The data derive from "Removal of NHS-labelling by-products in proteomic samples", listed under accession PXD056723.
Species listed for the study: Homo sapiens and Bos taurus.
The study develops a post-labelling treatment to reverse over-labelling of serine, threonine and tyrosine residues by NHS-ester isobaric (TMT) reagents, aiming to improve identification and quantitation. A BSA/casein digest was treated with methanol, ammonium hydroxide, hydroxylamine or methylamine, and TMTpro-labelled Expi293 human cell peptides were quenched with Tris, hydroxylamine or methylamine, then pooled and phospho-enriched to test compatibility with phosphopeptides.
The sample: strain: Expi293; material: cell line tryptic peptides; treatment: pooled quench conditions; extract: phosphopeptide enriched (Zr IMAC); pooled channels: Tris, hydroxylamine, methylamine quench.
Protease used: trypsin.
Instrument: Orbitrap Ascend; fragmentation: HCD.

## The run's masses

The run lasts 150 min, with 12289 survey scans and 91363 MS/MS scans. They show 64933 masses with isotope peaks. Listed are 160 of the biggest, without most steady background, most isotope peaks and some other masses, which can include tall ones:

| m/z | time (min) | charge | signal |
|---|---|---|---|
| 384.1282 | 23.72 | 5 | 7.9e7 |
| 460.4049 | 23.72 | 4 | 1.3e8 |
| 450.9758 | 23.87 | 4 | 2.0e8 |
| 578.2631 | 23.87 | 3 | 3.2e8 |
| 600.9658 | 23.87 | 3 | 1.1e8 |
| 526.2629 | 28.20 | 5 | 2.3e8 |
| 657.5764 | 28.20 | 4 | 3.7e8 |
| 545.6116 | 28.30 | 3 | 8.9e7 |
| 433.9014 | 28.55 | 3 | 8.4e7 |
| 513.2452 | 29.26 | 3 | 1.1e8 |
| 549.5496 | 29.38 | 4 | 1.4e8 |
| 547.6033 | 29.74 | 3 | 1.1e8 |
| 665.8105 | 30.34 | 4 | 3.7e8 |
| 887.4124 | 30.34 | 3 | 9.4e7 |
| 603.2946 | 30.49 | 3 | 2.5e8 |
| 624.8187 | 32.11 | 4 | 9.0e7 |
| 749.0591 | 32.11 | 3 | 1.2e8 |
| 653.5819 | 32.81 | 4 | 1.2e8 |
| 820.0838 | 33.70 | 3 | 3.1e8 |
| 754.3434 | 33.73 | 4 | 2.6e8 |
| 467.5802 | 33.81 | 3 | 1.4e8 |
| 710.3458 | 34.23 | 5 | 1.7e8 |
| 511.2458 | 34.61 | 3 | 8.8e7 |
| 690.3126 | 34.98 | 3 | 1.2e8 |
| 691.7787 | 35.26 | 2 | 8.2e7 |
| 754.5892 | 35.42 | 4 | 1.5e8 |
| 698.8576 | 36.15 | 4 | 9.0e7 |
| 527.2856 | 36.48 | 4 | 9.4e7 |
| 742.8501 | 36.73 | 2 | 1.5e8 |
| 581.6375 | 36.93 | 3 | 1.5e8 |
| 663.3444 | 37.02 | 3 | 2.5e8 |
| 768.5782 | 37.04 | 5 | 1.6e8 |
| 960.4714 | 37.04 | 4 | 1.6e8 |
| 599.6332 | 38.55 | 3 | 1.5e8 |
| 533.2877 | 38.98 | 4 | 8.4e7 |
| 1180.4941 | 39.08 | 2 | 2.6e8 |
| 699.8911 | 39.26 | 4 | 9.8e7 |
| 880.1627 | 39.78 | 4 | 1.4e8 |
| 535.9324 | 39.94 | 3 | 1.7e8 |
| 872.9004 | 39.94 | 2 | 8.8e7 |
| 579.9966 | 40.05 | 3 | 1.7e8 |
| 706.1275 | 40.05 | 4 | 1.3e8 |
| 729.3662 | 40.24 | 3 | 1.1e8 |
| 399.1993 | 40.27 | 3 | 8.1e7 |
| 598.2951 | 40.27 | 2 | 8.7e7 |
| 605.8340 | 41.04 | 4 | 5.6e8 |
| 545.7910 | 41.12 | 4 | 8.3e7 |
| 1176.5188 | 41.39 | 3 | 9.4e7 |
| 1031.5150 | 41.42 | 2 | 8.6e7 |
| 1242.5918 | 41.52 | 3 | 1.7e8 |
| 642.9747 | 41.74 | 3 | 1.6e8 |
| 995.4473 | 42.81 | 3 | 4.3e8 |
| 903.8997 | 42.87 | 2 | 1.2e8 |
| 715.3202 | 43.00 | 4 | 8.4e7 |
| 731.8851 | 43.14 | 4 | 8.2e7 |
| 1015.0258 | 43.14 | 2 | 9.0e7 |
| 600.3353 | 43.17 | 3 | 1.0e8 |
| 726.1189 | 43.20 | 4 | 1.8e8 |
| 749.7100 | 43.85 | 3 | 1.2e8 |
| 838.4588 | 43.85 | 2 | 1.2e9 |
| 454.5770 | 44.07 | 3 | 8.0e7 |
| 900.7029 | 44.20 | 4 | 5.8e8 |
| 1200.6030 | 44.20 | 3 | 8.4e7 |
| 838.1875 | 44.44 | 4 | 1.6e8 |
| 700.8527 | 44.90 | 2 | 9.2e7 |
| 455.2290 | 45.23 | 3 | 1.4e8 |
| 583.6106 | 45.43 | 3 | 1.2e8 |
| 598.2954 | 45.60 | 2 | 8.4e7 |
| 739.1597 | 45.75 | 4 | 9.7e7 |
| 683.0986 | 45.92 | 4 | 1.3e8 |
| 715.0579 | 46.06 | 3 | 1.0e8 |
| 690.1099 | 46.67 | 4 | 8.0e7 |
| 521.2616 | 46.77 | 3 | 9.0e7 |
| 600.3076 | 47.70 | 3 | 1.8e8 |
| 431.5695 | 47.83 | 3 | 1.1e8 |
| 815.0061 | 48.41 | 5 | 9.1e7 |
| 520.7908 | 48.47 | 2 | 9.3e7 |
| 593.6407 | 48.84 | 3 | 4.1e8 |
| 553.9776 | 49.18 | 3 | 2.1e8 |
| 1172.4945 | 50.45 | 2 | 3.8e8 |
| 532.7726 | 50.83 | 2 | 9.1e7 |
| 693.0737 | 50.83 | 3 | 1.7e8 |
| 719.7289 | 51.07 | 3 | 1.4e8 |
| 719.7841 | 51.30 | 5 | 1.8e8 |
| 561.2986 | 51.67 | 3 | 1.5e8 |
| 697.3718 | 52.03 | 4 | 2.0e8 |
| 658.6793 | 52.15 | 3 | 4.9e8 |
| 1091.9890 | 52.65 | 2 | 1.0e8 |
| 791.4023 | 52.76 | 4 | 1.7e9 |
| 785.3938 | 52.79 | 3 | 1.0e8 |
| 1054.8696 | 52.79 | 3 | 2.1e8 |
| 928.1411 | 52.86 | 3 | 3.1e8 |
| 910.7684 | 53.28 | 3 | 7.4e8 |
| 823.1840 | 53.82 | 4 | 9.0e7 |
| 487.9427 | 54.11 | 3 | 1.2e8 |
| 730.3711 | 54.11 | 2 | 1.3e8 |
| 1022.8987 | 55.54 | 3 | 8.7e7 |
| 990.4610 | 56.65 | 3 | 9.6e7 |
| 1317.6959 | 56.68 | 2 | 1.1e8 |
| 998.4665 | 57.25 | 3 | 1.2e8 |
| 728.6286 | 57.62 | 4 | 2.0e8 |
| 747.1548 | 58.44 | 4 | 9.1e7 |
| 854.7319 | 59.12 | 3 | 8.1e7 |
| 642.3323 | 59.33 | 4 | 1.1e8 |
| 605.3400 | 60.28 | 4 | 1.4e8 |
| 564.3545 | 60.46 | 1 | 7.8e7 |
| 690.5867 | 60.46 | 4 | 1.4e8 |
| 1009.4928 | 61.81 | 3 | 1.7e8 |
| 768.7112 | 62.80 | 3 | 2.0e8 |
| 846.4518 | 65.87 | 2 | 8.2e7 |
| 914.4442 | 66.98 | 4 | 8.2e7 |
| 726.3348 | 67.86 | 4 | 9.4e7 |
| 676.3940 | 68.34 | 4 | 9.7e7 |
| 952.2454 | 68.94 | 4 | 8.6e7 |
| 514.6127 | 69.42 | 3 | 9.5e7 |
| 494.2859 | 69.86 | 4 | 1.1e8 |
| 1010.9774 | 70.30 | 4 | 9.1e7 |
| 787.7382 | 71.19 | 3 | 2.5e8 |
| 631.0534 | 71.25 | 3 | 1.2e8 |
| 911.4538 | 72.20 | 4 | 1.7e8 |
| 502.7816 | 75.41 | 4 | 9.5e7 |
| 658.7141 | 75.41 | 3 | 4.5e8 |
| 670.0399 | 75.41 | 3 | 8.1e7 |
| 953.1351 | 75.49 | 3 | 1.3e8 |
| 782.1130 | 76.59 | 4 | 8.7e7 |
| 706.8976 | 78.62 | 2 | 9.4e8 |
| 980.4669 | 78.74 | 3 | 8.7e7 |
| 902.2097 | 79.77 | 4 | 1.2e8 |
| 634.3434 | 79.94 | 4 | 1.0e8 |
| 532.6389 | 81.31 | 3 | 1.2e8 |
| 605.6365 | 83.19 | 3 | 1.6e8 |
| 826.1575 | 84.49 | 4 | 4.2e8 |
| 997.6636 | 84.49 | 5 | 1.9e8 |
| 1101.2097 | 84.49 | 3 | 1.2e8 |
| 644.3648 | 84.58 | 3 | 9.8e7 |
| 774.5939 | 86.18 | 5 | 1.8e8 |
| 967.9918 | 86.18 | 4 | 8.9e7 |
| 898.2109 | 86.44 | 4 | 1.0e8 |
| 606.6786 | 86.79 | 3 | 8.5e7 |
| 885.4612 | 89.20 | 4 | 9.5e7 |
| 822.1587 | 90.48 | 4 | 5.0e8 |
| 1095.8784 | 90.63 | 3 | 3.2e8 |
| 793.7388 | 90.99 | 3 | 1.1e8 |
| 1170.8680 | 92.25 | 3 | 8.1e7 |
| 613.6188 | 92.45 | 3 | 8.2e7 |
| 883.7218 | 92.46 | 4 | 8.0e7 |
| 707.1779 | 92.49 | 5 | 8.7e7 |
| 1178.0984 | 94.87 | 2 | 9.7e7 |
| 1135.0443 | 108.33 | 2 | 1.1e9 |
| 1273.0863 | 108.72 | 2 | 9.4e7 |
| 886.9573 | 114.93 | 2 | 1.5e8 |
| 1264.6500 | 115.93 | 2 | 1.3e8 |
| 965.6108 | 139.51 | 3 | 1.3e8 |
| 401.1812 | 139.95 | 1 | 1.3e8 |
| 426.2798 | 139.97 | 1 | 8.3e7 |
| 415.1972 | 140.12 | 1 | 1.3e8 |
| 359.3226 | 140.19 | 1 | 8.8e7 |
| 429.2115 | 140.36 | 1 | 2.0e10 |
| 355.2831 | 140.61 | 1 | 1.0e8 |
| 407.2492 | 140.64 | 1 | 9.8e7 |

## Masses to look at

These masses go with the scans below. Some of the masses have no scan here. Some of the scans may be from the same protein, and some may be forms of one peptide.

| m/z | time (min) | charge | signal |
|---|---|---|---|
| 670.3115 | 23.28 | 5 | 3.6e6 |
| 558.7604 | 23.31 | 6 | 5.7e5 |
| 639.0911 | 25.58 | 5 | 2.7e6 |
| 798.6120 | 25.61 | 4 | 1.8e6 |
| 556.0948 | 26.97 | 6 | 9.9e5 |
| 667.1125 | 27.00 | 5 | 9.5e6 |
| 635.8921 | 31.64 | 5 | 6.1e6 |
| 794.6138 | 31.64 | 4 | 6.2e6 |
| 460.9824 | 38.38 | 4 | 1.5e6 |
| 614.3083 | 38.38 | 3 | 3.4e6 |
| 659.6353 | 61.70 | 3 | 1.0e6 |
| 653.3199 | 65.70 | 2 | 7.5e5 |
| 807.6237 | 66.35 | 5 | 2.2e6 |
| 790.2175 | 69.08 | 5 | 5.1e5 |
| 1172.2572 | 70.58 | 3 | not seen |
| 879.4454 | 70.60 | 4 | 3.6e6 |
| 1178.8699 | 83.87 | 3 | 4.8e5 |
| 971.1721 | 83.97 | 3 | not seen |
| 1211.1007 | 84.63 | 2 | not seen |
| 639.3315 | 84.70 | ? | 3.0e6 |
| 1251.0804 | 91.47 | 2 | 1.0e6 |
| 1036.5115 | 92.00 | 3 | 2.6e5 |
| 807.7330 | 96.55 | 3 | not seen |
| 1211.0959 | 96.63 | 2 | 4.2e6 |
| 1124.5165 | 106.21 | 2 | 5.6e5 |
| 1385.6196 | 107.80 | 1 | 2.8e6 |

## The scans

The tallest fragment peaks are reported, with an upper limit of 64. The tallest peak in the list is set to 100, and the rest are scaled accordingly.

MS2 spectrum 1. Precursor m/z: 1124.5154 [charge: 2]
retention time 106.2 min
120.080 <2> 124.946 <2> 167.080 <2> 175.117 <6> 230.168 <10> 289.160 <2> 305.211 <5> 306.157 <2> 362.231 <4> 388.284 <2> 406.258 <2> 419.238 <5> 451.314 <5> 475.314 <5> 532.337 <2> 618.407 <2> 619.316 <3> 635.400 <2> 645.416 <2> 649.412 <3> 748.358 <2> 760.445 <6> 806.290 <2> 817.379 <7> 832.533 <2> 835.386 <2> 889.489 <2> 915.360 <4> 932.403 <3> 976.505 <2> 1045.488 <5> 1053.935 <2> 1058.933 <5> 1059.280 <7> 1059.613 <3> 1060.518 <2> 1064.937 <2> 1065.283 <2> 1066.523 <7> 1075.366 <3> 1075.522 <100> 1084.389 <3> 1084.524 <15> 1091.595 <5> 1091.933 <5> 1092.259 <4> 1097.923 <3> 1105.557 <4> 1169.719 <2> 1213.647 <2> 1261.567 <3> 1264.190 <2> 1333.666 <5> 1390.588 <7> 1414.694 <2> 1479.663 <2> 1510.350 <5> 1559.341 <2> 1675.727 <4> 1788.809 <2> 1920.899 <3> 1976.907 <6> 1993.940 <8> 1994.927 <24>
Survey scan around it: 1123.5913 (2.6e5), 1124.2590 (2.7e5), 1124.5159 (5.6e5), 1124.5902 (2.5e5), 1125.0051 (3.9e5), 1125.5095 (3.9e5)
Explained peaks: 175.117 = y1+ | 305.211 = cleaved tag | 306.157 = y2+ | 362.231 = b1+ | 419.238 = y3+ | 475.314 = b2+ | 532.337 = b3+ | 619.316 = y5+ | 645.416 = b4+ | 748.358 = y6+ | 760.445 = b5+ | 817.379 = y7-H3PO4+ | 889.489 = b6+ | 915.360 = y7+ | 932.403 = y8-H3PO4+ | 1045.488 = y9-H3PO4+ | 1075.522 = parent-H3PO4++ | 1105.557 = b8+ | 1261.567 = y11-H3PO4+ | 1333.666 = b10+ | 1390.588 = y12-H3PO4+ | 1675.727 = y15-H3PO4+ | 1788.809 = y16-H3PO4+
Suggested sequence: (tmtpro)-GIGLDESELDS(ph)EAELMR 0.99

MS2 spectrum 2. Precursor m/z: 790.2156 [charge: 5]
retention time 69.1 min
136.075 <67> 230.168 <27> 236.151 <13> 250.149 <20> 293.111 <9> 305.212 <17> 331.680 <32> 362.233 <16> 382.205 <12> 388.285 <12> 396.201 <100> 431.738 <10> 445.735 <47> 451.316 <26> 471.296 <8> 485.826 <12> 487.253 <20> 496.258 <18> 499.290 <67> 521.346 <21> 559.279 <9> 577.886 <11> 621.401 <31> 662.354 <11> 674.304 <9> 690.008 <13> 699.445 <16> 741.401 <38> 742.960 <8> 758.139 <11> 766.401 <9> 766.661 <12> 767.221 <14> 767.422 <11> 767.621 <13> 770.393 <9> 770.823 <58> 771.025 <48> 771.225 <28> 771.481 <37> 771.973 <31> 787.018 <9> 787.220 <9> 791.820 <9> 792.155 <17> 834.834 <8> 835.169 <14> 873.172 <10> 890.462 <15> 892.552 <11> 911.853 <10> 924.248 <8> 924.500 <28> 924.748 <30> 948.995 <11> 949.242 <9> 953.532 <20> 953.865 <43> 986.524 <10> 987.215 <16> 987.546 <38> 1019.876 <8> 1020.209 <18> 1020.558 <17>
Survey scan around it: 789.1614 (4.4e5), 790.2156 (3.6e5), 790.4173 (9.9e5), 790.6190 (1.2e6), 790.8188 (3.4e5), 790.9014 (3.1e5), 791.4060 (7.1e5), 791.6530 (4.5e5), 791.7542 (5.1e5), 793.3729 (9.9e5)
Explained peaks: 136.075 = imm. Y | 250.149 = b2++ | 293.111 = internal-YE | 305.212 = cleaved tag | 331.680 = b3++ | 362.233 = b1+ | 396.201 = b4++ | 445.735 = b5++ | 451.316 = y1+ | 471.296 = a2+ | 485.826 = y3++ | 487.253 = b6-H2O++ | 496.258 = b6++ | 499.290 = b2+ | 521.346 = y4++ | 559.279 = b8-H3PO4++ | 577.886 = y5++ | 621.401 = y6++ | 662.354 = b3+ | 674.304 = b10-H3PO4++ | 699.445 = y8++ | 742.960 = y9++ | 758.139 = y14+++ | 791.820 = y15+++ | 792.155 = y15+++ 13C | 834.834 = y16+++ | 835.169 = y16+++ 13C | 873.172 = y17+++ | 890.462 = b5+ | 1019.876 = y21+++ | 1020.209 = y21+++ 13C
Suggested sequence: (tmtpro)-GHYEVTGS(ph)DDETGK(tmtpro)LQGSGVSLASK(tmtpro)K(tmtpro) 0.70; (tmtpro)-GHYEVT(ph)GSDDETGK(tmtpro)LQGSGVSLASK(tmtpro)K(tmtpro) 0.25

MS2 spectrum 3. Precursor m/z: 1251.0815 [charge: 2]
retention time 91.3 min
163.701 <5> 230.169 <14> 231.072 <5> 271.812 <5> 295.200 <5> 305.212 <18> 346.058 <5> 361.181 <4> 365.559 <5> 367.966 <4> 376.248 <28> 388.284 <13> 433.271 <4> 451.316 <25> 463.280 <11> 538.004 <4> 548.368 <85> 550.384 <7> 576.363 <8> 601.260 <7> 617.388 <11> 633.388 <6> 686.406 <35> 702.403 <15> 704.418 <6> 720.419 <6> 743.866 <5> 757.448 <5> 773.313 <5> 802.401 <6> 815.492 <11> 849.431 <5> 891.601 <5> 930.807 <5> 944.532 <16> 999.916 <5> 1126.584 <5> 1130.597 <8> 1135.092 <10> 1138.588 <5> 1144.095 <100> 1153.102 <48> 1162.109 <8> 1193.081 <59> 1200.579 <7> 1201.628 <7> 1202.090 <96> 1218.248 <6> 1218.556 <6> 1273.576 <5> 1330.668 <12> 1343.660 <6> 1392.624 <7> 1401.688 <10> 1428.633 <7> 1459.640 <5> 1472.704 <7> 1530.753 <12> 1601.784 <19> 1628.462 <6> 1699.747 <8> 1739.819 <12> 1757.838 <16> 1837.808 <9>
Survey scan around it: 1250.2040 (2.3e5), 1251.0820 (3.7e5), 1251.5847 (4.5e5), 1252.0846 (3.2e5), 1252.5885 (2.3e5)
Explained peaks: 305.212 = cleaved tag | 376.248 = b1+ | 451.316 = y1+ | 463.280 = b2+ | 548.368 = y2+ | 576.363 = b3+ | 617.388 = y3-H3PO4+ | 633.388 = b4+ | 702.403 = b5-H3PO4+ | 704.418 = y4-H3PO4+ | 802.401 = y4+ | 815.492 = b6-H3PO4+ | 944.532 = b7-H3PO4+ | 1130.597 = b9-H3PO4+ | 1201.628 = b10-H3PO4+ | 1202.090 = parent-H3PO4++ | 1273.576 = y9+ | 1330.668 = b11-H3PO4+ | 1401.688 = b12-H3PO4+ | 1428.633 = b11+ | 1459.640 = y11+ | 1530.753 = b13-H3PO4+ | 1601.784 = b14-H3PO4+ | 1699.747 = b14+
Suggested sequence: (tmtpro)-ASLGS(ph)LEGEAEAEASS(ph)PK(tmtpro) 0.95

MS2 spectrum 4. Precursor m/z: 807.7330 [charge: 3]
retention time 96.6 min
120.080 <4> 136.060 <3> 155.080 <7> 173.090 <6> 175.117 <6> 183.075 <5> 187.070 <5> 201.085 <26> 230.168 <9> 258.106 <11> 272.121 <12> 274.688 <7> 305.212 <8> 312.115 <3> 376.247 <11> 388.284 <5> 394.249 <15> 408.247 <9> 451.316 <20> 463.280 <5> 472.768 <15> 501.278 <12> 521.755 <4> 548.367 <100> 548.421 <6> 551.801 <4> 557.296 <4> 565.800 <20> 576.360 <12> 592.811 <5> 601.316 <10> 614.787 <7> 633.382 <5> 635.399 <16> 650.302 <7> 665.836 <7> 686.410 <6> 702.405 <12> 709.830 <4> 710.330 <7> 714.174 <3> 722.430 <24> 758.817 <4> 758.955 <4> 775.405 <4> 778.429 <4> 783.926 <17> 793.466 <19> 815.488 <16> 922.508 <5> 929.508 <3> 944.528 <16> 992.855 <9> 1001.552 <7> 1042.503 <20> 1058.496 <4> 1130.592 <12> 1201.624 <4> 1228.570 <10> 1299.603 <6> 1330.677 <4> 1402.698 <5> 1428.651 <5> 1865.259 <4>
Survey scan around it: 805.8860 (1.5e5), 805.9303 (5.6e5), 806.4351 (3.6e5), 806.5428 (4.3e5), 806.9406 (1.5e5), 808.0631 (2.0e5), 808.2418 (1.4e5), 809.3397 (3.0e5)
Compared with scan 3, this peptide measures about 79.97 Da lighter. The peaks in common include scan 3's b1+, b2+, b3+, b4+, b11+, y1+ and y2+. Moved by the same mass: that scan's y4+ to 722.430.
Explained peaks: 173.090 = internal-EA-CO | 183.075 = internal-EA-H2O | 187.070 = internal-EG | 201.085 = internal-EA | 258.106 = internal-GEA | 272.121 = internal-AEA | 274.688 = y2++ | 305.212 = cleaved tag | 376.247 = b1+ | 451.316 = y1+ | 463.280 = b2+ | 548.367 = y2+ | 576.360 = b3+ | 633.382 = b4+ | 635.399 = y3+ | 702.405 = b5-H3PO4+ | 722.430 = y4+ | 793.466 = y5+ | 815.488 = b6-H3PO4+ | 922.508 = y6+ | 944.528 = b7-H3PO4+ | 1001.552 = b8-H3PO4+ | 1042.503 = b7+ | 1130.592 = b9-H3PO4+ | 1201.624 = b10-H3PO4+ | 1228.570 = b9+ | 1299.603 = b10+ | 1330.677 = b11-H3PO4+ | 1428.651 = b11+
Suggested sequence: (tmtpro)-ASLGS(ph)LEGEAEAEASSPK(tmtpro) 0.99

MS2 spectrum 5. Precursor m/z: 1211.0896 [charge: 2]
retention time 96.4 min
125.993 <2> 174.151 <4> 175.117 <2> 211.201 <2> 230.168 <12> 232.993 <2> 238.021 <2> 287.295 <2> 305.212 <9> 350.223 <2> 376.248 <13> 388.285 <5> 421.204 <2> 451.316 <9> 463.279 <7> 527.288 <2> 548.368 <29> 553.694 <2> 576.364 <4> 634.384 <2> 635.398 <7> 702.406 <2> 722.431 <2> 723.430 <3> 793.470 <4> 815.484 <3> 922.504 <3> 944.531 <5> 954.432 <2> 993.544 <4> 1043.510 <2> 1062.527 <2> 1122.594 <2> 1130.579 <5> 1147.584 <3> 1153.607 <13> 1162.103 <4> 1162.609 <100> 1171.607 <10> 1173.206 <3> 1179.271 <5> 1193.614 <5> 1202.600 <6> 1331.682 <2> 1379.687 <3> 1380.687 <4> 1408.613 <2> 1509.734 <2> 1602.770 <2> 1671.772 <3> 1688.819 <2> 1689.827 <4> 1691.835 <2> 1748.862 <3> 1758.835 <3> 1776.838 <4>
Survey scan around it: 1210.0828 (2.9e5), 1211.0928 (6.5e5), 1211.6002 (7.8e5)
Same neutral mass as scan 4, in a different charge state and at about the same time. Shared peaks include scan 4's b2+, b3+, y1+, y2+, y3+, y4+, y5+ and y6+.
Explained peaks: 305.212 = cleaved tag | 376.248 = b1+ | 451.316 = y1+ | 463.279 = b2+ | 548.368 = y2+ | 576.364 = b3+ | 635.398 = y3+ | 702.406 = b5-H3PO4+ | 722.431 = y4+ | 793.470 = y5+ | 815.484 = b6-H3PO4+ | 922.504 = y6+ | 944.531 = b7-H3PO4+ | 993.544 = y7+ | 1122.594 = y8+ | 1130.579 = b9-H3PO4+ | 1162.103 = parent-H3PO4++ | 1193.614 = y9+ | 1379.687 = y11+ | 1380.687 = y11+ 13C | 1688.819 = b15-H3PO4+ | 1689.827 = b15-H3PO4+ 13C
Suggested sequence: (tmtpro)-ASLGS(ph)LEGEAEAEASSPK(tmtpro) 0.99

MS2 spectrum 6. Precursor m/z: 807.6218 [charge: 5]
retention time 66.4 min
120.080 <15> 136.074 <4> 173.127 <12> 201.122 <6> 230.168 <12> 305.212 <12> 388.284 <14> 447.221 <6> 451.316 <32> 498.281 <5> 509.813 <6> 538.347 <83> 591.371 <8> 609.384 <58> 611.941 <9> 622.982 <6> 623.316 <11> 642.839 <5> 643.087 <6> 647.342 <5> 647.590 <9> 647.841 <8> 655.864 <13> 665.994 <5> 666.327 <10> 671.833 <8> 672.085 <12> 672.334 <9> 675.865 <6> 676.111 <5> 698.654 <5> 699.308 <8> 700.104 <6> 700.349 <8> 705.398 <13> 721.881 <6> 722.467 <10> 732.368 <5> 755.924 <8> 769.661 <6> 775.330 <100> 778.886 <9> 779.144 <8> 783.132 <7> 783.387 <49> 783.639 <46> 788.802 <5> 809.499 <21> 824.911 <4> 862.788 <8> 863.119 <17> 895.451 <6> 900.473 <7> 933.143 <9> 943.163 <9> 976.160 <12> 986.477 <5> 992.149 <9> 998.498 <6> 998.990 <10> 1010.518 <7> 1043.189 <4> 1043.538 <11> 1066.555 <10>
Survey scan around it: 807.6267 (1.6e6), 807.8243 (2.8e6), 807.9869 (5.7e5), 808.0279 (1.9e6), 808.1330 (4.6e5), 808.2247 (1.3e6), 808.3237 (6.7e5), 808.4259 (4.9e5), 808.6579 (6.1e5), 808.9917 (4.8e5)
Explained peaks: 136.074 = imm. Y | 305.212 = cleaved tag | 451.316 = y1+ | 509.813 = b4++ | 538.347 = y2+ | 591.371 = y3-H2O+ | 609.384 = y3+ | 655.864 = b6++ | 698.654 = b13+++ | 705.398 = b7++ | 722.467 = y4+ | 755.924 = b8++ | 809.499 = y5+ | 895.451 = b16+++ | 933.143 = b17+++ | 998.498 = b13-H3PO4++
Suggested sequence: (tmtpro)-SK(tmtpro)GHYEVTGS(ph)DDETGK(tmtpro)LQGSGVSLASK(tmtpro) 0.55; (tmtpro)-SK(tmtpro)GHYEVTGSDDETGK(tmtpro)LQGS(ph)GVSLASK(tmtpro) 0.25; (tmtpro)-SK(tmtpro)GHYEVTGSDDET(ph)GK(tmtpro)LQGSGVSLASK(tmtpro) 0.05

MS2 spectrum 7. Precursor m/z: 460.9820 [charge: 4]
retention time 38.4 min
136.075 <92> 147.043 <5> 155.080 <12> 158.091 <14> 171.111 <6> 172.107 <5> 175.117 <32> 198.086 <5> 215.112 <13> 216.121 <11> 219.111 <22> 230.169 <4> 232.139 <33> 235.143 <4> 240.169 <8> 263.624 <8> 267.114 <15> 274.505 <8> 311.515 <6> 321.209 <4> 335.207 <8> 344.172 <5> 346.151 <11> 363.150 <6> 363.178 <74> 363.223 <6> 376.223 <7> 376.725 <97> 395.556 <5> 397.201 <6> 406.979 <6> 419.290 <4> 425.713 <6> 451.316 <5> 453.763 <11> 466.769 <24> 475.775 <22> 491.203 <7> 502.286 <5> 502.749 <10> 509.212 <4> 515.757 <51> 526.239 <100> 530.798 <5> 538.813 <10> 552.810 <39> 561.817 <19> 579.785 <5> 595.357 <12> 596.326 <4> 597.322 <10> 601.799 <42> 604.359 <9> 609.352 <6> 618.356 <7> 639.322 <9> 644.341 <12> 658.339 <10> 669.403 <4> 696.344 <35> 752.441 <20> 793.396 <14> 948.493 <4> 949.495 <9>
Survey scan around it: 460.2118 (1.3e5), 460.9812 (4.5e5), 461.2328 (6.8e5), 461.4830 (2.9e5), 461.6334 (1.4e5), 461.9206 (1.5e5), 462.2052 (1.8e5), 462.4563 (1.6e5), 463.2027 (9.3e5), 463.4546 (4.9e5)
Explained peaks: 136.075 = imm. Y | 155.080 = internal-PG | 158.091 = y1-NH3+ | 171.111 = internal-GI | 175.117 = y1+ | 215.112 = y2-NH3+ | 232.139 = y2+ | 263.624 = y4++ | 335.207 = b3++ | 346.151 = y3-NH3+ | 363.178 = y3+ | 376.725 = b4-H3PO4++ | 397.201 = y7++ | 425.713 = b4++ | 475.775 = b6-H3PO4++ | 509.212 = y4-NH3+ | 515.757 = b6-H2O++ | 526.239 = y4+ | 552.810 = b8-H3PO4++ | 601.799 = b8++ | 609.352 = b9-H3PO4++ | 639.322 = y5+ | 658.339 = b9++ | 669.403 = b3+ | 696.344 = y6+ | 752.441 = b4-H3PO4+ | 793.396 = y7+
Suggested sequence: (tmtpro)-RAHT(ph)PTPGIYMGR 0.99

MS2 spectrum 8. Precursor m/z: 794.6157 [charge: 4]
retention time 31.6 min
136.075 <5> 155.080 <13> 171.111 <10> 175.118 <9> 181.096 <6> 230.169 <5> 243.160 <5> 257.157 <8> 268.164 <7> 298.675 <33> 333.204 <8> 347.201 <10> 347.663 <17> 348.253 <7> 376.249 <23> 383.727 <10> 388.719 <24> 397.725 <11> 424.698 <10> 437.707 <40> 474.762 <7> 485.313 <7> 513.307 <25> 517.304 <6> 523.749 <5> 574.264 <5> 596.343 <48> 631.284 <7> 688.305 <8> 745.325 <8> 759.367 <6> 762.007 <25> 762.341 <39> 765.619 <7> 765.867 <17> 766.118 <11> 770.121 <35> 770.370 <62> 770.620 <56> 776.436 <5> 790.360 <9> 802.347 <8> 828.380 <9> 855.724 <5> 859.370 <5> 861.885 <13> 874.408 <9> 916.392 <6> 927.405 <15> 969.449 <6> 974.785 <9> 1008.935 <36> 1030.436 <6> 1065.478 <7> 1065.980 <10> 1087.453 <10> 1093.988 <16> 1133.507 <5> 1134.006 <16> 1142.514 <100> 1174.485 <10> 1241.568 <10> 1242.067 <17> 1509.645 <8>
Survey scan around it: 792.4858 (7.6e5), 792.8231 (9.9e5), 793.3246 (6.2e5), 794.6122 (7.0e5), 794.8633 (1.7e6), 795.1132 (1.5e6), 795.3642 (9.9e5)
Explained peaks: 136.075 = imm. Y | 155.080 = internal-PG | 171.111 = internal-GI | 175.118 = y1+ | 257.157 = b2++ | 268.164 = internal-PGI | 298.675 = b3-H3PO4++ | 347.201 = b4-H3PO4++ | 347.663 = b3++ | 348.253 = a1+ | 376.249 = b1+ | 397.725 = b5-H3PO4++ | 437.707 = b5-H2O++ | 474.762 = b7-H3PO4++ | 485.313 = a2+ | 513.307 = b2+ | 523.749 = b7++ | 574.264 = y8+ | 596.343 = b3-H3PO4+ | 631.284 = y9+ | 688.305 = y10+ | 745.325 = y11+ | 762.007 = y28+++ | 762.341 = y28+++ 13C | 770.121 = parent-H3PO4++++ | 770.370 = parent-H3PO4++++ 13C | 770.620 = parent-H3PO4++++ 13C2 | 790.360 = parent-NH3++++ | 802.347 = y12+ | 859.370 = y13+ | 861.885 = y23++ | 874.408 = b5-H2O+ | 916.392 = y14+ | 927.405 = y24++ | 1008.935 = y25++ | 1030.436 = y16+ | 1065.478 = y26++ | 1065.980 = y26++ 13C | 1087.453 = y17+ | 1093.988 = y27++ | 1133.507 = y28-H2O++ | 1134.006 = y28-NH3++ | 1142.514 = y28++ | 1174.485 = y18+ | 1241.568 = y30++ | 1242.067 = y30++ 13C | 1509.645 = y21+
Suggested sequence: (tmtpro)-AHT(ph)PTPGIYMGRPTHSGGGGGGGGGGGGGGGGR 0.99

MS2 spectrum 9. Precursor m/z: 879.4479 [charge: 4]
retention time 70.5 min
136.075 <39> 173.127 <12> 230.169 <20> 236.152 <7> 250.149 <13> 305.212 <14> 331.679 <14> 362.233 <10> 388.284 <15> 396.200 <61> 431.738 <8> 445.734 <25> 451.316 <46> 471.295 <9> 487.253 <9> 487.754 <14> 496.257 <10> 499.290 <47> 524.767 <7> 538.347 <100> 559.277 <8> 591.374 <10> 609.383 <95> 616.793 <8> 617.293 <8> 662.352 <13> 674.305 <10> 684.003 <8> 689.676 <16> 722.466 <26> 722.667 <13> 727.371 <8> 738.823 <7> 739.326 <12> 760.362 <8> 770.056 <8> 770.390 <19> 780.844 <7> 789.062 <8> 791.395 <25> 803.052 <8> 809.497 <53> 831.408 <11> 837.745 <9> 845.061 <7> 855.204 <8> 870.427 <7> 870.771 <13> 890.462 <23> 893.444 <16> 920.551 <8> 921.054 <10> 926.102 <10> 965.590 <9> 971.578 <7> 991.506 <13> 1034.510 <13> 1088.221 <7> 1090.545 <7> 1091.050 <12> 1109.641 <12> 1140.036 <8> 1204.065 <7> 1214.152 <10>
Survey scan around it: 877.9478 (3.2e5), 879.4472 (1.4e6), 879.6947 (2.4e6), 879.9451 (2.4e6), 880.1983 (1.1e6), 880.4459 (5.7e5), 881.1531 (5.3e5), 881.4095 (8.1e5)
Explained peaks: 136.075 = imm. Y | 250.149 = b2++ | 305.212 = cleaved tag | 331.679 = b3++ | 362.233 = b1+ | 396.200 = b4++ | 445.734 = b5++ | 451.316 = y1+ | 471.295 = a2+ | 487.253 = b6-H2O++ | 496.257 = b6++ | 499.290 = b2+ | 524.767 = b7++ | 538.347 = y2+ | 559.277 = b8-H3PO4++ | 591.374 = y3-H2O+ | 609.383 = y3+ | 616.793 = b9-H3PO4++ | 617.293 = b9-H3PO4++ 13C | 662.352 = b3+ | 674.305 = b10-H3PO4++ | 722.466 = y4+ | 738.823 = b11-H3PO4++ | 739.326 = b11-H3PO4++ 13C | 791.395 = b4+ | 809.497 = y5+ | 890.462 = b5+ | 920.551 = y13++ | 921.054 = y13++ 13C | 965.590 = y7+ | 991.506 = b6+ | 1090.545 = b15-H3PO4++ | 1091.050 = b15-H3PO4++ 13C | 1109.641 = y9+
Suggested sequence: (tmtpro)-GHYEVTGS(ph)DDETGK(tmtpro)LQGSGVSLASK(tmtpro) 0.98

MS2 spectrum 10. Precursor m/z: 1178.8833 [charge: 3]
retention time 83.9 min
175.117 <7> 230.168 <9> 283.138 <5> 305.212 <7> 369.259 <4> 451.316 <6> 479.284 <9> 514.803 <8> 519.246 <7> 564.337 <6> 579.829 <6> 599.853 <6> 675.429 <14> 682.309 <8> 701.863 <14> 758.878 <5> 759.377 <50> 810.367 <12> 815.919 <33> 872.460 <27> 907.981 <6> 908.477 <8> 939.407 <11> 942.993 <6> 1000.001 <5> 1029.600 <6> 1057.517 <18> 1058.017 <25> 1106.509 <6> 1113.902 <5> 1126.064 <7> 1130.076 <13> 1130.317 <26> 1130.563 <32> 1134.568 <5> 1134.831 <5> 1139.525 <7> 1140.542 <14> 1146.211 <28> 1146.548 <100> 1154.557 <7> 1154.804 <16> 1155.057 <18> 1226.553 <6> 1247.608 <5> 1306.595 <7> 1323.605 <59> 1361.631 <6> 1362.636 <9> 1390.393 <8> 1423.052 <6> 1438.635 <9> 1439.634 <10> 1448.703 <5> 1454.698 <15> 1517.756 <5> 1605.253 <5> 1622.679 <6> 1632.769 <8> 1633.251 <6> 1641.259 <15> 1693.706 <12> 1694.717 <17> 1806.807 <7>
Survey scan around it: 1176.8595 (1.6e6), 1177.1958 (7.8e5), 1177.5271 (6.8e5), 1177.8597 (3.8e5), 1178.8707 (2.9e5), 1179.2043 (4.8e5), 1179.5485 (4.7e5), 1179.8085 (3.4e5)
Explained peaks: 175.117 = y1+ | 305.212 = cleaved tag | 369.259 = b1++ | 519.246 = y4+ | 579.829 = b4++ | 682.309 = y5+ | 701.863 = b6++ | 759.377 = b7++ | 810.367 = y6+ | 815.919 = b8++ | 872.460 = b9++ | 907.981 = b10++ | 908.477 = b10++ 13C | 939.407 = y7+ | 1000.001 = b12-H3PO4++ | 1057.517 = b13-H3PO4++ | 1058.017 = b13-H3PO4++ 13C | 1106.509 = b13++ | 1139.525 = y9+ | 1146.211 = parent-H3PO4+++ | 1146.548 = parent-H3PO4+++ 13C | 1226.553 = y10+ | 1323.605 = y11+ | 1438.635 = y12+ | 1439.634 = y12+ 13C | 1517.756 = b7+ | 1622.679 = y14-H3PO4+ | 1693.706 = y15-H3PO4+ | 1694.717 = y15-H3PO4+ 13C | 1806.807 = y16-H3PO4+
Suggested sequence: (tmtpro)-K(tmtpro)EYEEDDILAS(ph)DDPSSIEQYENTR 0.90

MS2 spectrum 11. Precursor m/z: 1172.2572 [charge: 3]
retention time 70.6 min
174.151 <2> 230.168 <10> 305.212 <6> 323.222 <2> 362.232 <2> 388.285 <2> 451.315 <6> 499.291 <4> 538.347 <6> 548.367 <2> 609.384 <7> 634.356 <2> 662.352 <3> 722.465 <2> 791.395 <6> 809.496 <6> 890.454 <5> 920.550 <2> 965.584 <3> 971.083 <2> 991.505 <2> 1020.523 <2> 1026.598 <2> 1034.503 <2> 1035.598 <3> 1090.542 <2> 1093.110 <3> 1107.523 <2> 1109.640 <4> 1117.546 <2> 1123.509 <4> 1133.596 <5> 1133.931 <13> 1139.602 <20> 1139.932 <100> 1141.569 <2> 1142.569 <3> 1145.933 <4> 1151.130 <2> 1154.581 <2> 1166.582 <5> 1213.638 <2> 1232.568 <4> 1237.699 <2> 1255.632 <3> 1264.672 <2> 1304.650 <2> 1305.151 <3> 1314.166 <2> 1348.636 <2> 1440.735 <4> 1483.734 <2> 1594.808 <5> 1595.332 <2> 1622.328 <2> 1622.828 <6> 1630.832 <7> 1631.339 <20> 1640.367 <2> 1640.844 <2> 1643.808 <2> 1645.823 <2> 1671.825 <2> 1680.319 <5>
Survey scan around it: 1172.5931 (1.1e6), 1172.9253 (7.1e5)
The same neutral mass as scan 9, at another charge and at about the same time. Shared peaks include scan 9's y1+, y2+, y3+, y4+, y5+, y7+, y9+ and y13++.
Explained peaks: 305.212 = cleaved tag | 362.232 = b1+ | 451.315 = y1+ | 499.291 = b2+ | 538.347 = y2+ | 609.384 = y3+ | 634.356 = a3+ | 662.352 = b3+ | 722.465 = y4+ | 791.395 = b4+ | 809.496 = y5+ | 890.454 = b5+ | 920.550 = y13++ | 965.584 = y7+ | 971.083 = y14++ | 991.505 = b6+ | 1026.598 = y15-H2O++ | 1035.598 = y15++ | 1090.542 = b15-H3PO4++ | 1093.110 = y16++ | 1109.640 = y9+ | 1117.546 = b8-H3PO4+ | 1139.602 = parent-H3PO4+++ | 1154.581 = b16-H3PO4++ | 1166.582 = parent-NH3+++ | 1213.638 = y19-H3PO4++ | 1232.568 = b9-H3PO4+ | 1237.699 = y10+ | 1304.650 = b20-H3PO4++ | 1305.151 = b20-H3PO4++ 13C | 1483.734 = b24-H3PO4++
Suggested sequence: (tmtpro)-GHYEVTGS(ph)DDETGK(tmtpro)LQGSGVSLASK(tmtpro) 0.95

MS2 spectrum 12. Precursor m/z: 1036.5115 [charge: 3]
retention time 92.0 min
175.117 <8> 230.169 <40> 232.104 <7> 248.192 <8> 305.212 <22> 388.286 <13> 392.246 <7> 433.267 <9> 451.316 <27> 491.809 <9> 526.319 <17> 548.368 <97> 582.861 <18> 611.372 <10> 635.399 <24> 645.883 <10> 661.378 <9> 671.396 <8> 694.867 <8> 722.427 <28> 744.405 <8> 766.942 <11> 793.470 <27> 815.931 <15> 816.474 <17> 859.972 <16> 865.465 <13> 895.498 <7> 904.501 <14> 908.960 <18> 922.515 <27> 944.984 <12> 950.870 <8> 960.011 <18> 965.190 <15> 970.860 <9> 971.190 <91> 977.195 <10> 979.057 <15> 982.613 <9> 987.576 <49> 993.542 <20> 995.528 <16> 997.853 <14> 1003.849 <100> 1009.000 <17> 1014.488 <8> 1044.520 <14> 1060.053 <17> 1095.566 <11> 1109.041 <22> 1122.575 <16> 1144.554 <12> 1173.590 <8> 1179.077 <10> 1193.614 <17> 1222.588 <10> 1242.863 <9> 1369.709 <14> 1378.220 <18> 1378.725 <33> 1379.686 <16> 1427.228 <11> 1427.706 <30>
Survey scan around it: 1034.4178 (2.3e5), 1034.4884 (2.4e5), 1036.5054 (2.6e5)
Relative to scan 3, the neutral mass is about 606.36 Da heavier. Recurring here: scan 3's y1+ and y2+. Moved by the same mass: scan 3's b1+ to 982.613 (b4+ here).
Explained peaks: 305.212 = cleaved tag | 392.246 = b1+ | 451.316 = y1+ | 491.809 = b4++ | 526.319 = b5-H3PO4++ | 548.368 = y2+ | 582.861 = b6-H3PO4++ | 611.372 = b7-H3PO4++ | 635.399 = y3+ | 694.867 = b8-H3PO4++ | 722.427 = y4+ | 793.470 = y5+ | 815.931 = b10-H3PO4++ | 904.501 = y6-H2O+ | 908.960 = b12-H3PO4++ | 922.515 = y6+ | 982.613 = b4+ | 993.542 = y7+ | 1003.849 = parent-H3PO4+++ | 1009.000 = b14-H3PO4++ | 1014.488 = y17-H3PO4++ | 1044.520 = b15-H3PO4++ | 1109.041 = b16-H3PO4++ | 1122.575 = y8+ | 1144.554 = b17-H3PO4++ | 1193.614 = y9+ | 1379.686 = y11+
Suggested sequence: (tmtpro)-SSK(tmtpro)AS(ph)LGS(ph)LEGEAEAEASSPK(tmtpro) 0.98

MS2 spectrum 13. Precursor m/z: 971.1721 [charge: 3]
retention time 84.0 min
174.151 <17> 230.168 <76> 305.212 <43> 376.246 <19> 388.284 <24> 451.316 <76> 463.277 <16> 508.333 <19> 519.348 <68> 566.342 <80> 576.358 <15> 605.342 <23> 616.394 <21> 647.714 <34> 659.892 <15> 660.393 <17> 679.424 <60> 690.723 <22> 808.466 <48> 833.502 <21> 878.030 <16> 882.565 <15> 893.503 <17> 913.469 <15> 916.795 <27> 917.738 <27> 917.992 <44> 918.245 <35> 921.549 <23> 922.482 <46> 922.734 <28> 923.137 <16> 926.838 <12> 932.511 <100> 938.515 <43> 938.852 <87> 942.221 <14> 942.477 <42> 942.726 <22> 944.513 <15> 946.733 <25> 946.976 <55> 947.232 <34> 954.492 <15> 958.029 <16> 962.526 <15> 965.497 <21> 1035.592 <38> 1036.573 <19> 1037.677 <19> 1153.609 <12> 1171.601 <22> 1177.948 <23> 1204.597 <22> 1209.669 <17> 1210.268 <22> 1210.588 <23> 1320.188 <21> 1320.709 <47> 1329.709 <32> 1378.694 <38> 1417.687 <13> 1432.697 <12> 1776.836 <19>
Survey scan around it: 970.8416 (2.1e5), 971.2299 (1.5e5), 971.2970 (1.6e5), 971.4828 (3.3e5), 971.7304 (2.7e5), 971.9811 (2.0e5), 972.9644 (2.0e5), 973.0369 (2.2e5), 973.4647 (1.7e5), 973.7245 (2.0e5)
Explained peaks: 305.212 = cleaved tag | 376.246 = b1+ | 451.316 = y1+ | 463.277 = b2+ | 508.333 = y2+ | 519.348 = y4++ | 576.358 = b3+ | 913.469 = b6+ | 944.513 = b7-H3PO4+ | 1037.677 = y4+
Suggested sequence: (tmtpro)-ASLGS(ph)LEGEAEAEASSPK(tmtpro)GK(tmtpro) at M+1 0.45; (tmtpro)-ASLGSLEGEAEAEASS(ph)PK(tmtpro)GK(tmtpro) at M+1 0.35; (tmtpro)-ASLGSLEGEAEAEAS(ph)SPK(tmtpro)GK(tmtpro) at M+1 0.05

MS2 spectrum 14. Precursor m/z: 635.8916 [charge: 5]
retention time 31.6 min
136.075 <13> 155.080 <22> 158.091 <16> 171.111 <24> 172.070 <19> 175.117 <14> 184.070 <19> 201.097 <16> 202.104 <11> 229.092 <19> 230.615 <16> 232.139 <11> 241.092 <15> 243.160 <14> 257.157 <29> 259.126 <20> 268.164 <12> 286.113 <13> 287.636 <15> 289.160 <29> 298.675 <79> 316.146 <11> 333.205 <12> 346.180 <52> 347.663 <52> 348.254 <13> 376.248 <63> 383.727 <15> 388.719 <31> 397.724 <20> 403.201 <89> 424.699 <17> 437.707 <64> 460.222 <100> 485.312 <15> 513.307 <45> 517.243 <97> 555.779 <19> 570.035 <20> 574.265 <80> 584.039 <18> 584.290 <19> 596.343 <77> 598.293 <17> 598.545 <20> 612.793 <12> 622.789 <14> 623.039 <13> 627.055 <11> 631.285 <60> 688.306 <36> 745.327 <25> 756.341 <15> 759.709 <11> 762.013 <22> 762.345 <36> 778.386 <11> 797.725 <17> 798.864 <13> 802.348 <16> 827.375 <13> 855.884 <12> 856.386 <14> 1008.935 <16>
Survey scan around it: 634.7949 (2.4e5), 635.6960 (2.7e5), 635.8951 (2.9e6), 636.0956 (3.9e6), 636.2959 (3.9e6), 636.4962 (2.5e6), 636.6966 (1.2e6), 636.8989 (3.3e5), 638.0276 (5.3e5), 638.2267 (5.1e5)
Same neutral mass as scan 8, in a different charge state and at about the same time. The peaks in common include that scan's y1+, y8+, y9+, y10+, y11+, y12+, y25++ and y28+++.
Explained peaks: 136.075 = imm. Y | 155.080 = internal-PG | 158.091 = y1-NH3+ | 171.111 = internal-GI | 172.070 = internal-GGG | 175.117 = y1+ | 202.104 = y5++ | 229.092 = internal-GGGG | 230.615 = y6++ | 232.139 = y2+ | 257.157 = b2++ | 259.126 = y7++ | 268.164 = internal-PGI | 287.636 = y8++ | 289.160 = y3+ | 298.675 = b3-H3PO4++ | 316.146 = y9++ | 346.180 = y4+ | 347.663 = b3++ | 348.254 = a1+ | 376.248 = b1+ | 397.724 = b5-H3PO4++ | 403.201 = y5+ | 437.707 = b5-H2O++ | 460.222 = y6+ | 485.312 = a2+ | 513.307 = b2+ | 517.243 = y7+ | 574.265 = y8+ | 596.343 = b3-H3PO4+ | 631.285 = y9+ | 688.306 = y10+ | 745.327 = y11+ | 762.013 = y28+++ | 762.345 = y28+++ 13C | 802.348 = y12+ | 1008.935 = y25++
Suggested sequence: (tmtpro)-AHT(ph)PTPGIYMGRPTHSGGGGGGGGGGGGGGGGR 0.98

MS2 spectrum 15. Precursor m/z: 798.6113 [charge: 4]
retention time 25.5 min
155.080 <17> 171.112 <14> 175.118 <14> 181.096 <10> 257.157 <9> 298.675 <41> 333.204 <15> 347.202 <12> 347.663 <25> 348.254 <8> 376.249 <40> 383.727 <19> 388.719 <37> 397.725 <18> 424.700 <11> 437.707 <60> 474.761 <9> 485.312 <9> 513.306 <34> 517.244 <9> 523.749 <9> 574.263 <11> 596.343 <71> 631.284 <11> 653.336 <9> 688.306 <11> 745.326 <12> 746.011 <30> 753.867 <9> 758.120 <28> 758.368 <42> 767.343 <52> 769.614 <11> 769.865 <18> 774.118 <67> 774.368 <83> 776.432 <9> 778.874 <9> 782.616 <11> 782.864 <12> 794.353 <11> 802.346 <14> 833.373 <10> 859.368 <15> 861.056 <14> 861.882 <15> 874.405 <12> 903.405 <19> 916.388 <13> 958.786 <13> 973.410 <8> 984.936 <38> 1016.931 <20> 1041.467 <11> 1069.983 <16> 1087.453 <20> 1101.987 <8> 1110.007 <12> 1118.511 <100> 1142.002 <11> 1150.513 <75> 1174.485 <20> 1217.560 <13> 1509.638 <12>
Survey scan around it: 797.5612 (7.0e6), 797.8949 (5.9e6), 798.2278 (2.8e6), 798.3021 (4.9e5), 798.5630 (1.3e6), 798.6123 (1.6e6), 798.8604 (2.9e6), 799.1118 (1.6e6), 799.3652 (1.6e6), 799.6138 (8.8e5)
Against scan 8, this peptide measures about 15.98 Da heavier. Shared peaks include that scan's y11+, y12+, y13+, y14+, y17+, y18+, y21+ and y23++. Moved by the same mass, divided by the ion's charge: that scan's y25++ to 1016.931, y27++ to 1101.987, y28++ to 1150.513, y28+++ to 767.343.
Explained peaks: 155.080 = internal-PG | 171.112 = internal-GI | 175.118 = y1+ | 257.157 = b2++ | 298.675 = b3-H3PO4++ | 347.202 = b4-H3PO4++ | 347.663 = b3++ | 348.254 = a1+ | 376.249 = b1+ | 397.725 = b5-H3PO4++ | 437.707 = b5-H2O++ | 474.761 = b7-H3PO4++ | 485.312 = a2+ | 513.306 = b2+ | 517.244 = y7+ | 523.749 = b7++ | 574.263 = y8+ | 596.343 = b3-H3PO4+ | 631.284 = y9+ | 688.306 = y10+ | 745.326 = y11+ | 767.343 = y28+++ | 774.118 = parent-H3PO4++++ | 774.368 = parent-H3PO4++++ 13C | 782.616 = parent-CH4SO++++ | 782.864 = parent-CH4SO++++ 13C | 794.353 = parent-NH3++++ | 802.346 = y12+ | 833.373 = y22++ | 859.368 = y13+ | 861.882 = y23++ | 874.405 = b5-H2O+ | 916.388 = y14+ | 973.410 = y15+ | 984.936 = y25-CH4SO++ | 1016.931 = y25++ | 1069.983 = y27-CH4SO++ | 1087.453 = y17+ | 1101.987 = y27++ | 1110.007 = b18++ | 1118.511 = y28-CH4SO++ | 1142.002 = y28-NH3++ | 1150.513 = y28++ | 1174.485 = y18+ | 1509.638 = y21+
Suggested sequence: (tmtpro)-AHT(ph)PTPGIYM(ox)GRPTHSGGGGGGGGGGGGGGGGR 0.99

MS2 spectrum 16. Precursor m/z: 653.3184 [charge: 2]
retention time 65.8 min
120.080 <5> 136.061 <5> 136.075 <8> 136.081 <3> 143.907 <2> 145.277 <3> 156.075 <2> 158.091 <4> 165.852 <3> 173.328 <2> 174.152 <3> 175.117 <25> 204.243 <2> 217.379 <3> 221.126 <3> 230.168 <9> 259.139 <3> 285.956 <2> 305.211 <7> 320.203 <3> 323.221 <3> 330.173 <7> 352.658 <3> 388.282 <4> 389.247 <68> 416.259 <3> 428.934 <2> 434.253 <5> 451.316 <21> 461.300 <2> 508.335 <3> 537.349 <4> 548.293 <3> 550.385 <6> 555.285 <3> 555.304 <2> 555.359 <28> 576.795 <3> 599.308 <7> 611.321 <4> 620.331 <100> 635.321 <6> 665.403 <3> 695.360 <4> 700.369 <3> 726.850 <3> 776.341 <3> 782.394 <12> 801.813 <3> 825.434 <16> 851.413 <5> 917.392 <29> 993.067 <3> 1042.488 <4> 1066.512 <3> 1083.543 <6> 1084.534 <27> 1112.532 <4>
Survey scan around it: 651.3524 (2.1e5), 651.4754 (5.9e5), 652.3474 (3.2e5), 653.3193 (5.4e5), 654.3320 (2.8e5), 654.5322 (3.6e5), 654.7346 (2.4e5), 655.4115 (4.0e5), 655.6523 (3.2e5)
Explained peaks: no ion series assigned
Suggested sequence: no confident match

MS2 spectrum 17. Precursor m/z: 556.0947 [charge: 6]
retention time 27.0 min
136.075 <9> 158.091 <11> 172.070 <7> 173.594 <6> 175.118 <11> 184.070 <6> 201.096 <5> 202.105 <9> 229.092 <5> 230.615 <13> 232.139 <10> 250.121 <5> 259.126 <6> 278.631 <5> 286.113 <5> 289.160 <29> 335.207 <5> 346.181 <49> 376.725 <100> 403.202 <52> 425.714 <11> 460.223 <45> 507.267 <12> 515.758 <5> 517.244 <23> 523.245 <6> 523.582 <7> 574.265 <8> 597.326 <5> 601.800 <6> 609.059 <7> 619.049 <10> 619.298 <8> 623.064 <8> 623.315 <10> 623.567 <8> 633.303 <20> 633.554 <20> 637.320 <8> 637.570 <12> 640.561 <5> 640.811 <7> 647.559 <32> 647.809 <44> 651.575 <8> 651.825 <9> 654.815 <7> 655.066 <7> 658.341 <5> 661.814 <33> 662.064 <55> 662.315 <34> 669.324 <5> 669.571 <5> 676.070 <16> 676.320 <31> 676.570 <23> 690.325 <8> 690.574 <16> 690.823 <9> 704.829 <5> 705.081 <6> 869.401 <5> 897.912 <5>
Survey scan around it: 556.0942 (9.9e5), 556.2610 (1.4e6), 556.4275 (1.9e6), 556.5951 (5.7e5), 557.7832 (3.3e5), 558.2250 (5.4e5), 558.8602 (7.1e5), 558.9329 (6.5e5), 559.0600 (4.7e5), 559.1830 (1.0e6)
Relative to scan 8, this peptide measures about 156.09 Da heavier. Recurring here: that scan's y1+ and y8+. Shifted by that mass, divided by the ion's charge: that scan's b2++ to 335.207 (b3++ here), b3++ to 425.714 (b4++ here), b7++ to 601.800 (b8++ here).
Explained peaks: 136.075 = imm. Y | 158.091 = y1-NH3+ | 172.070 = internal-GGG | 173.594 = y4++ | 175.118 = y1+ | 202.105 = y5++ | 229.092 = internal-GGGG | 230.615 = y6++ | 232.139 = y2+ | 259.126 = y7++ | 289.160 = y3+ | 335.207 = b3++ | 346.181 = y4+ | 376.725 = b4-H3PO4++ | 403.202 = y5+ | 425.714 = b4++ | 460.223 = y6+ | 515.758 = b6-H2O++ | 517.244 = y7+ | 574.265 = y8+ | 601.800 = b8++ | 658.341 = b9++
Suggested sequence: (tmtpro)-RAHT(ph)PTPGIYMGRPTHSGGGGGGGGGGGGGGGGR 0.90

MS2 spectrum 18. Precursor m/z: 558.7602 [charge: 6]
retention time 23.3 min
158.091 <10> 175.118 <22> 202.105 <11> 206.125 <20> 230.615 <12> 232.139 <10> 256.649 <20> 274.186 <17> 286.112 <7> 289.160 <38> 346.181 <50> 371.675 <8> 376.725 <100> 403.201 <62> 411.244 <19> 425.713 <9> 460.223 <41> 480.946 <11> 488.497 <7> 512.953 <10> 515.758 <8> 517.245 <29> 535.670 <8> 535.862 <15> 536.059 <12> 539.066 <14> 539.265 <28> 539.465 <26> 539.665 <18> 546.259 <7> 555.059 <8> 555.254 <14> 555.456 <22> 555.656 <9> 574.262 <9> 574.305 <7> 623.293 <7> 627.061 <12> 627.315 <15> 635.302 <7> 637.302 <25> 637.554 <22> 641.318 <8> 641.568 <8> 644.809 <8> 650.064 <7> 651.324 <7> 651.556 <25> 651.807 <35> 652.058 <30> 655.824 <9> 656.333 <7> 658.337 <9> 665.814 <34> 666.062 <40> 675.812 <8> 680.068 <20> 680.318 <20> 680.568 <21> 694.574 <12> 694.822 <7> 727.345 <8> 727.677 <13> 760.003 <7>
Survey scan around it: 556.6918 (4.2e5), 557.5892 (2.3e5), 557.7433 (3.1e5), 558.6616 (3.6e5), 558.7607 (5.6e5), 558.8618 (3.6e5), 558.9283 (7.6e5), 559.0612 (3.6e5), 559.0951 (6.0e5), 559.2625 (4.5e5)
Against scan 17, this peptide measures about 15.99 Da heavier. Recurring here: that scan's y3+, y4+, y5+, y5++, y6+, y6++, y7+ and y8+.
Explained peaks: 158.091 = y1-NH3+ | 175.118 = y1+ | 202.105 = y5++ | 230.615 = y6++ | 232.139 = y2+ | 289.160 = y3+ | 346.181 = y4+ | 376.725 = b4-H3PO4++ | 403.201 = y5+ | 425.713 = b4++ | 460.223 = y6+ | 515.758 = b6-H2O++ | 517.245 = y7+ | 574.262 = y8+ | 658.337 = b9++
Suggested sequence: (tmtpro)-RAHT(ph)PTPGIYM(ox)GRPTHSGGGGGGGGGGGGGGGGR 0.85

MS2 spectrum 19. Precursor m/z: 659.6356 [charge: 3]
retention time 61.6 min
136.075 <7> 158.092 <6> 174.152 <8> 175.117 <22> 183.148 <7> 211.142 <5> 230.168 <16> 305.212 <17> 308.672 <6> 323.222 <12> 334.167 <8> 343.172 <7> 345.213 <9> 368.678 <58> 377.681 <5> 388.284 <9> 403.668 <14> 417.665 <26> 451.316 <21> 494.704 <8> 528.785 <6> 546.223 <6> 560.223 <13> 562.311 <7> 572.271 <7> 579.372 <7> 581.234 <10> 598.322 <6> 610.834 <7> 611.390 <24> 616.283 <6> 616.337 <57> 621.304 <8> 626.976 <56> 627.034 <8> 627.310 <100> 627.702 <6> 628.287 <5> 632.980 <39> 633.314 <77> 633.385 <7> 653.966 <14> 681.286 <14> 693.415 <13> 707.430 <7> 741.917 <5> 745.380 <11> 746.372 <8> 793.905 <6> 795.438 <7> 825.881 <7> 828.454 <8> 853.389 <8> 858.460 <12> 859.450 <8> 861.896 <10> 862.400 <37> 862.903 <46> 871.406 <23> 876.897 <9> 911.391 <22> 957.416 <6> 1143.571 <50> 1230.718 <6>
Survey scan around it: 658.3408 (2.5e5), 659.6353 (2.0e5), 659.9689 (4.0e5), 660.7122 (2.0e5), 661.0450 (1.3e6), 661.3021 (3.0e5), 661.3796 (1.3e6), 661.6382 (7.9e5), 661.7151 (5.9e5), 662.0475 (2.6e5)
Explained peaks: no ion series assigned
Suggested sequence: unknown

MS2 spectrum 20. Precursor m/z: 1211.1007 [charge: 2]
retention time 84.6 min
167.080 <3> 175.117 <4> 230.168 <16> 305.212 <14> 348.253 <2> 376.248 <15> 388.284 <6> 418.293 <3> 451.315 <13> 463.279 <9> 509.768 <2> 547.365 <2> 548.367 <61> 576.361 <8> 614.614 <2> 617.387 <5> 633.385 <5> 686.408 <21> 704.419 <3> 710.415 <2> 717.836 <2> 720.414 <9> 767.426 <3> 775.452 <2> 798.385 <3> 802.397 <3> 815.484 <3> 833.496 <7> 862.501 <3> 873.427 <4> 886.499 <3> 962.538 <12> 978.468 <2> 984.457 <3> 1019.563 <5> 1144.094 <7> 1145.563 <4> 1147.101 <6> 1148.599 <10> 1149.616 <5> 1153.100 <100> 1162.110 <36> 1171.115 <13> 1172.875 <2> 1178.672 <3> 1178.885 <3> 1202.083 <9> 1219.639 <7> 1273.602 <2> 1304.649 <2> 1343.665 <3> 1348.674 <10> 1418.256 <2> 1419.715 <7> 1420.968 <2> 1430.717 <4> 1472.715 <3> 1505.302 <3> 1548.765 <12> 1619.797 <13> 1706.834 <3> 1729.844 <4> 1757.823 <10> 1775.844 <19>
The same neutral mass as scan 4, at another charge, but 12 min earlier. A modification may sit on another residue here, which would move the fragments between the two sites. The peaks in common include that scan's b1+, b2+, b3+, b4+, y1+ and y2+.
Explained peaks: 305.212 = cleaved tag | 348.253 = a1+ | 376.248 = b1+ | 451.315 = y1+ | 463.279 = b2+ | 548.367 = y2+ | 576.361 = b3+ | 617.387 = y3-H3PO4+ | 633.385 = b4+ | 704.419 = y4-H3PO4+ | 720.414 = b5+ | 775.452 = y5-H3PO4+ | 802.397 = y4+ | 815.484 = b6-H2O+ | 833.496 = b6+ | 873.427 = y5+ | 962.538 = b7+ | 984.457 = y6-H2O+ | 1019.563 = b8+ | 1148.599 = b9+ | 1162.110 = parent-H3PO4++ | 1202.083 = parent-H2O++ | 1219.639 = b10+ | 1273.602 = y9+ | 1304.649 = y10-H3PO4+ | 1348.674 = b11+ | 1419.715 = b12+ | 1548.765 = b13+ | 1619.797 = b14+ | 1706.834 = b15+ | 1775.844 = b16-H3PO4+
Suggested sequence: (tmtpro)-ASLGSLEGEAEAEASS(ph)PK(tmtpro) 0.99

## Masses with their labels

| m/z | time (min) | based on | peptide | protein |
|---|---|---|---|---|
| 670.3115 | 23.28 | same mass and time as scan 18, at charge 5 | (tmtpro)-RAHT(ph)PTPGIYM(ox)GRPTHSGGGGGGGGGGGGGGGGR | TRA2A |
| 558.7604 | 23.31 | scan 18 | (tmtpro)-RAHT(ph)PTPGIYM(ox)GRPTHSGGGGGGGGGGGGGGGGR | TRA2A |
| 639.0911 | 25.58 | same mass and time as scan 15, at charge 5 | (tmtpro)-AHT(ph)PTPGIYM(ox)GRPTHSGGGGGGGGGGGGGGGGR | TRA2A |
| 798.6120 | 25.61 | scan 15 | (tmtpro)-AHT(ph)PTPGIYM(ox)GRPTHSGGGGGGGGGGGGGGGGR | TRA2A |
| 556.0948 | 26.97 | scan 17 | (tmtpro)-RAHT(ph)PTPGIYMGRPTHSGGGGGGGGGGGGGGGGR | TRA2A |
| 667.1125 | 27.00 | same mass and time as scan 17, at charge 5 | (tmtpro)-RAHT(ph)PTPGIYMGRPTHSGGGGGGGGGGGGGGGGR | TRA2A |
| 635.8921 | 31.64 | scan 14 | (tmtpro)-AHT(ph)PTPGIYMGRPTHSGGGGGGGGGGGGGGGGR | TRA2A |
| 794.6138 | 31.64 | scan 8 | (tmtpro)-AHT(ph)PTPGIYMGRPTHSGGGGGGGGGGGGGGGGR | TRA2A |
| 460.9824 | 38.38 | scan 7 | (tmtpro)-RAHT(ph)PTPGIYMGR | TRA2A |
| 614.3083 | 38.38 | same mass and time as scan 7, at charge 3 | (tmtpro)-RAHT(ph)PTPGIYMGR | TRA2A |
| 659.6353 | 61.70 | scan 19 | unknown | - |
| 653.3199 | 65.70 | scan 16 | unknown | - |
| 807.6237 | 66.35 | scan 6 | (tmtpro)-SK(tmtpro)GHYEVTGS(ph)DDETGK(tmtpro)LQGSGVSLASK(tmtpro) (site uncertain) | AHNAK |
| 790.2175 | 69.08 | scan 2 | (tmtpro)-GHYEVTGS(ph)DDETGK(tmtpro)LQGSGVSLASK(tmtpro)K(tmtpro) (site uncertain) | AHNAK |
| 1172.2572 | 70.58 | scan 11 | (tmtpro)-GHYEVTGS(ph)DDETGK(tmtpro)LQGSGVSLASK(tmtpro) | AHNAK |
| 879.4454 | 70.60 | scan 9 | (tmtpro)-GHYEVTGS(ph)DDETGK(tmtpro)LQGSGVSLASK(tmtpro) | AHNAK |
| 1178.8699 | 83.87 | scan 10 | (tmtpro)-K(tmtpro)EYEEDDILAS(ph)DDPSSIEQYENTR | TGS1 |
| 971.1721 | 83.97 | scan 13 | (tmtpro)-ASLGS(ph)LEGEAEAEASSPK(tmtpro)GK(tmtpro) at M+1 (site uncertain) | AHNAK |
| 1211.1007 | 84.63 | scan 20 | (tmtpro)-ASLGSLEGEAEAEASS(ph)PK(tmtpro) | AHNAK |
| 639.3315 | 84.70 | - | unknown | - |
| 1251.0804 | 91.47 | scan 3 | (tmtpro)-ASLGS(ph)LEGEAEAEASS(ph)PK(tmtpro) | AHNAK |
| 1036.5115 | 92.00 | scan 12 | (tmtpro)-SSK(tmtpro)AS(ph)LGS(ph)LEGEAEAEASSPK(tmtpro) | AHNAK |
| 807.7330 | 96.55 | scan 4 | (tmtpro)-ASLGS(ph)LEGEAEAEASSPK(tmtpro) | AHNAK |
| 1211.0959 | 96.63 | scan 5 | (tmtpro)-ASLGS(ph)LEGEAEAEASSPK(tmtpro) | AHNAK |
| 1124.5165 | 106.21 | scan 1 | (tmtpro)-GIGLDESELDS(ph)EAELMR | TGS1 |
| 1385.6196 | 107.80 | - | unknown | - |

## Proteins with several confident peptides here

- Scans 1 and 10: 2 peptides of Trimethylguanosine synthase (TGS1, Q96RS0). These scans cover residues 79-95 and 144-167 of its 853 residues.
- Scans 2, 3, 4, 5, 6, 9, 11, 12, 13 and 20: 6 peptides of Neuroblast differentiation-associated protein AHNAK (AHNAK, Q09666). These scans cover residues 5745-5767 and 5832-5859 of its 5890 residues.
- Scans 7, 8, 14, 15, 17 and 18: 3 peptides of Transformer-2 protein homolog alpha (TRA2A, Q13595). These scans cover residues 199-232 of its 282 residues.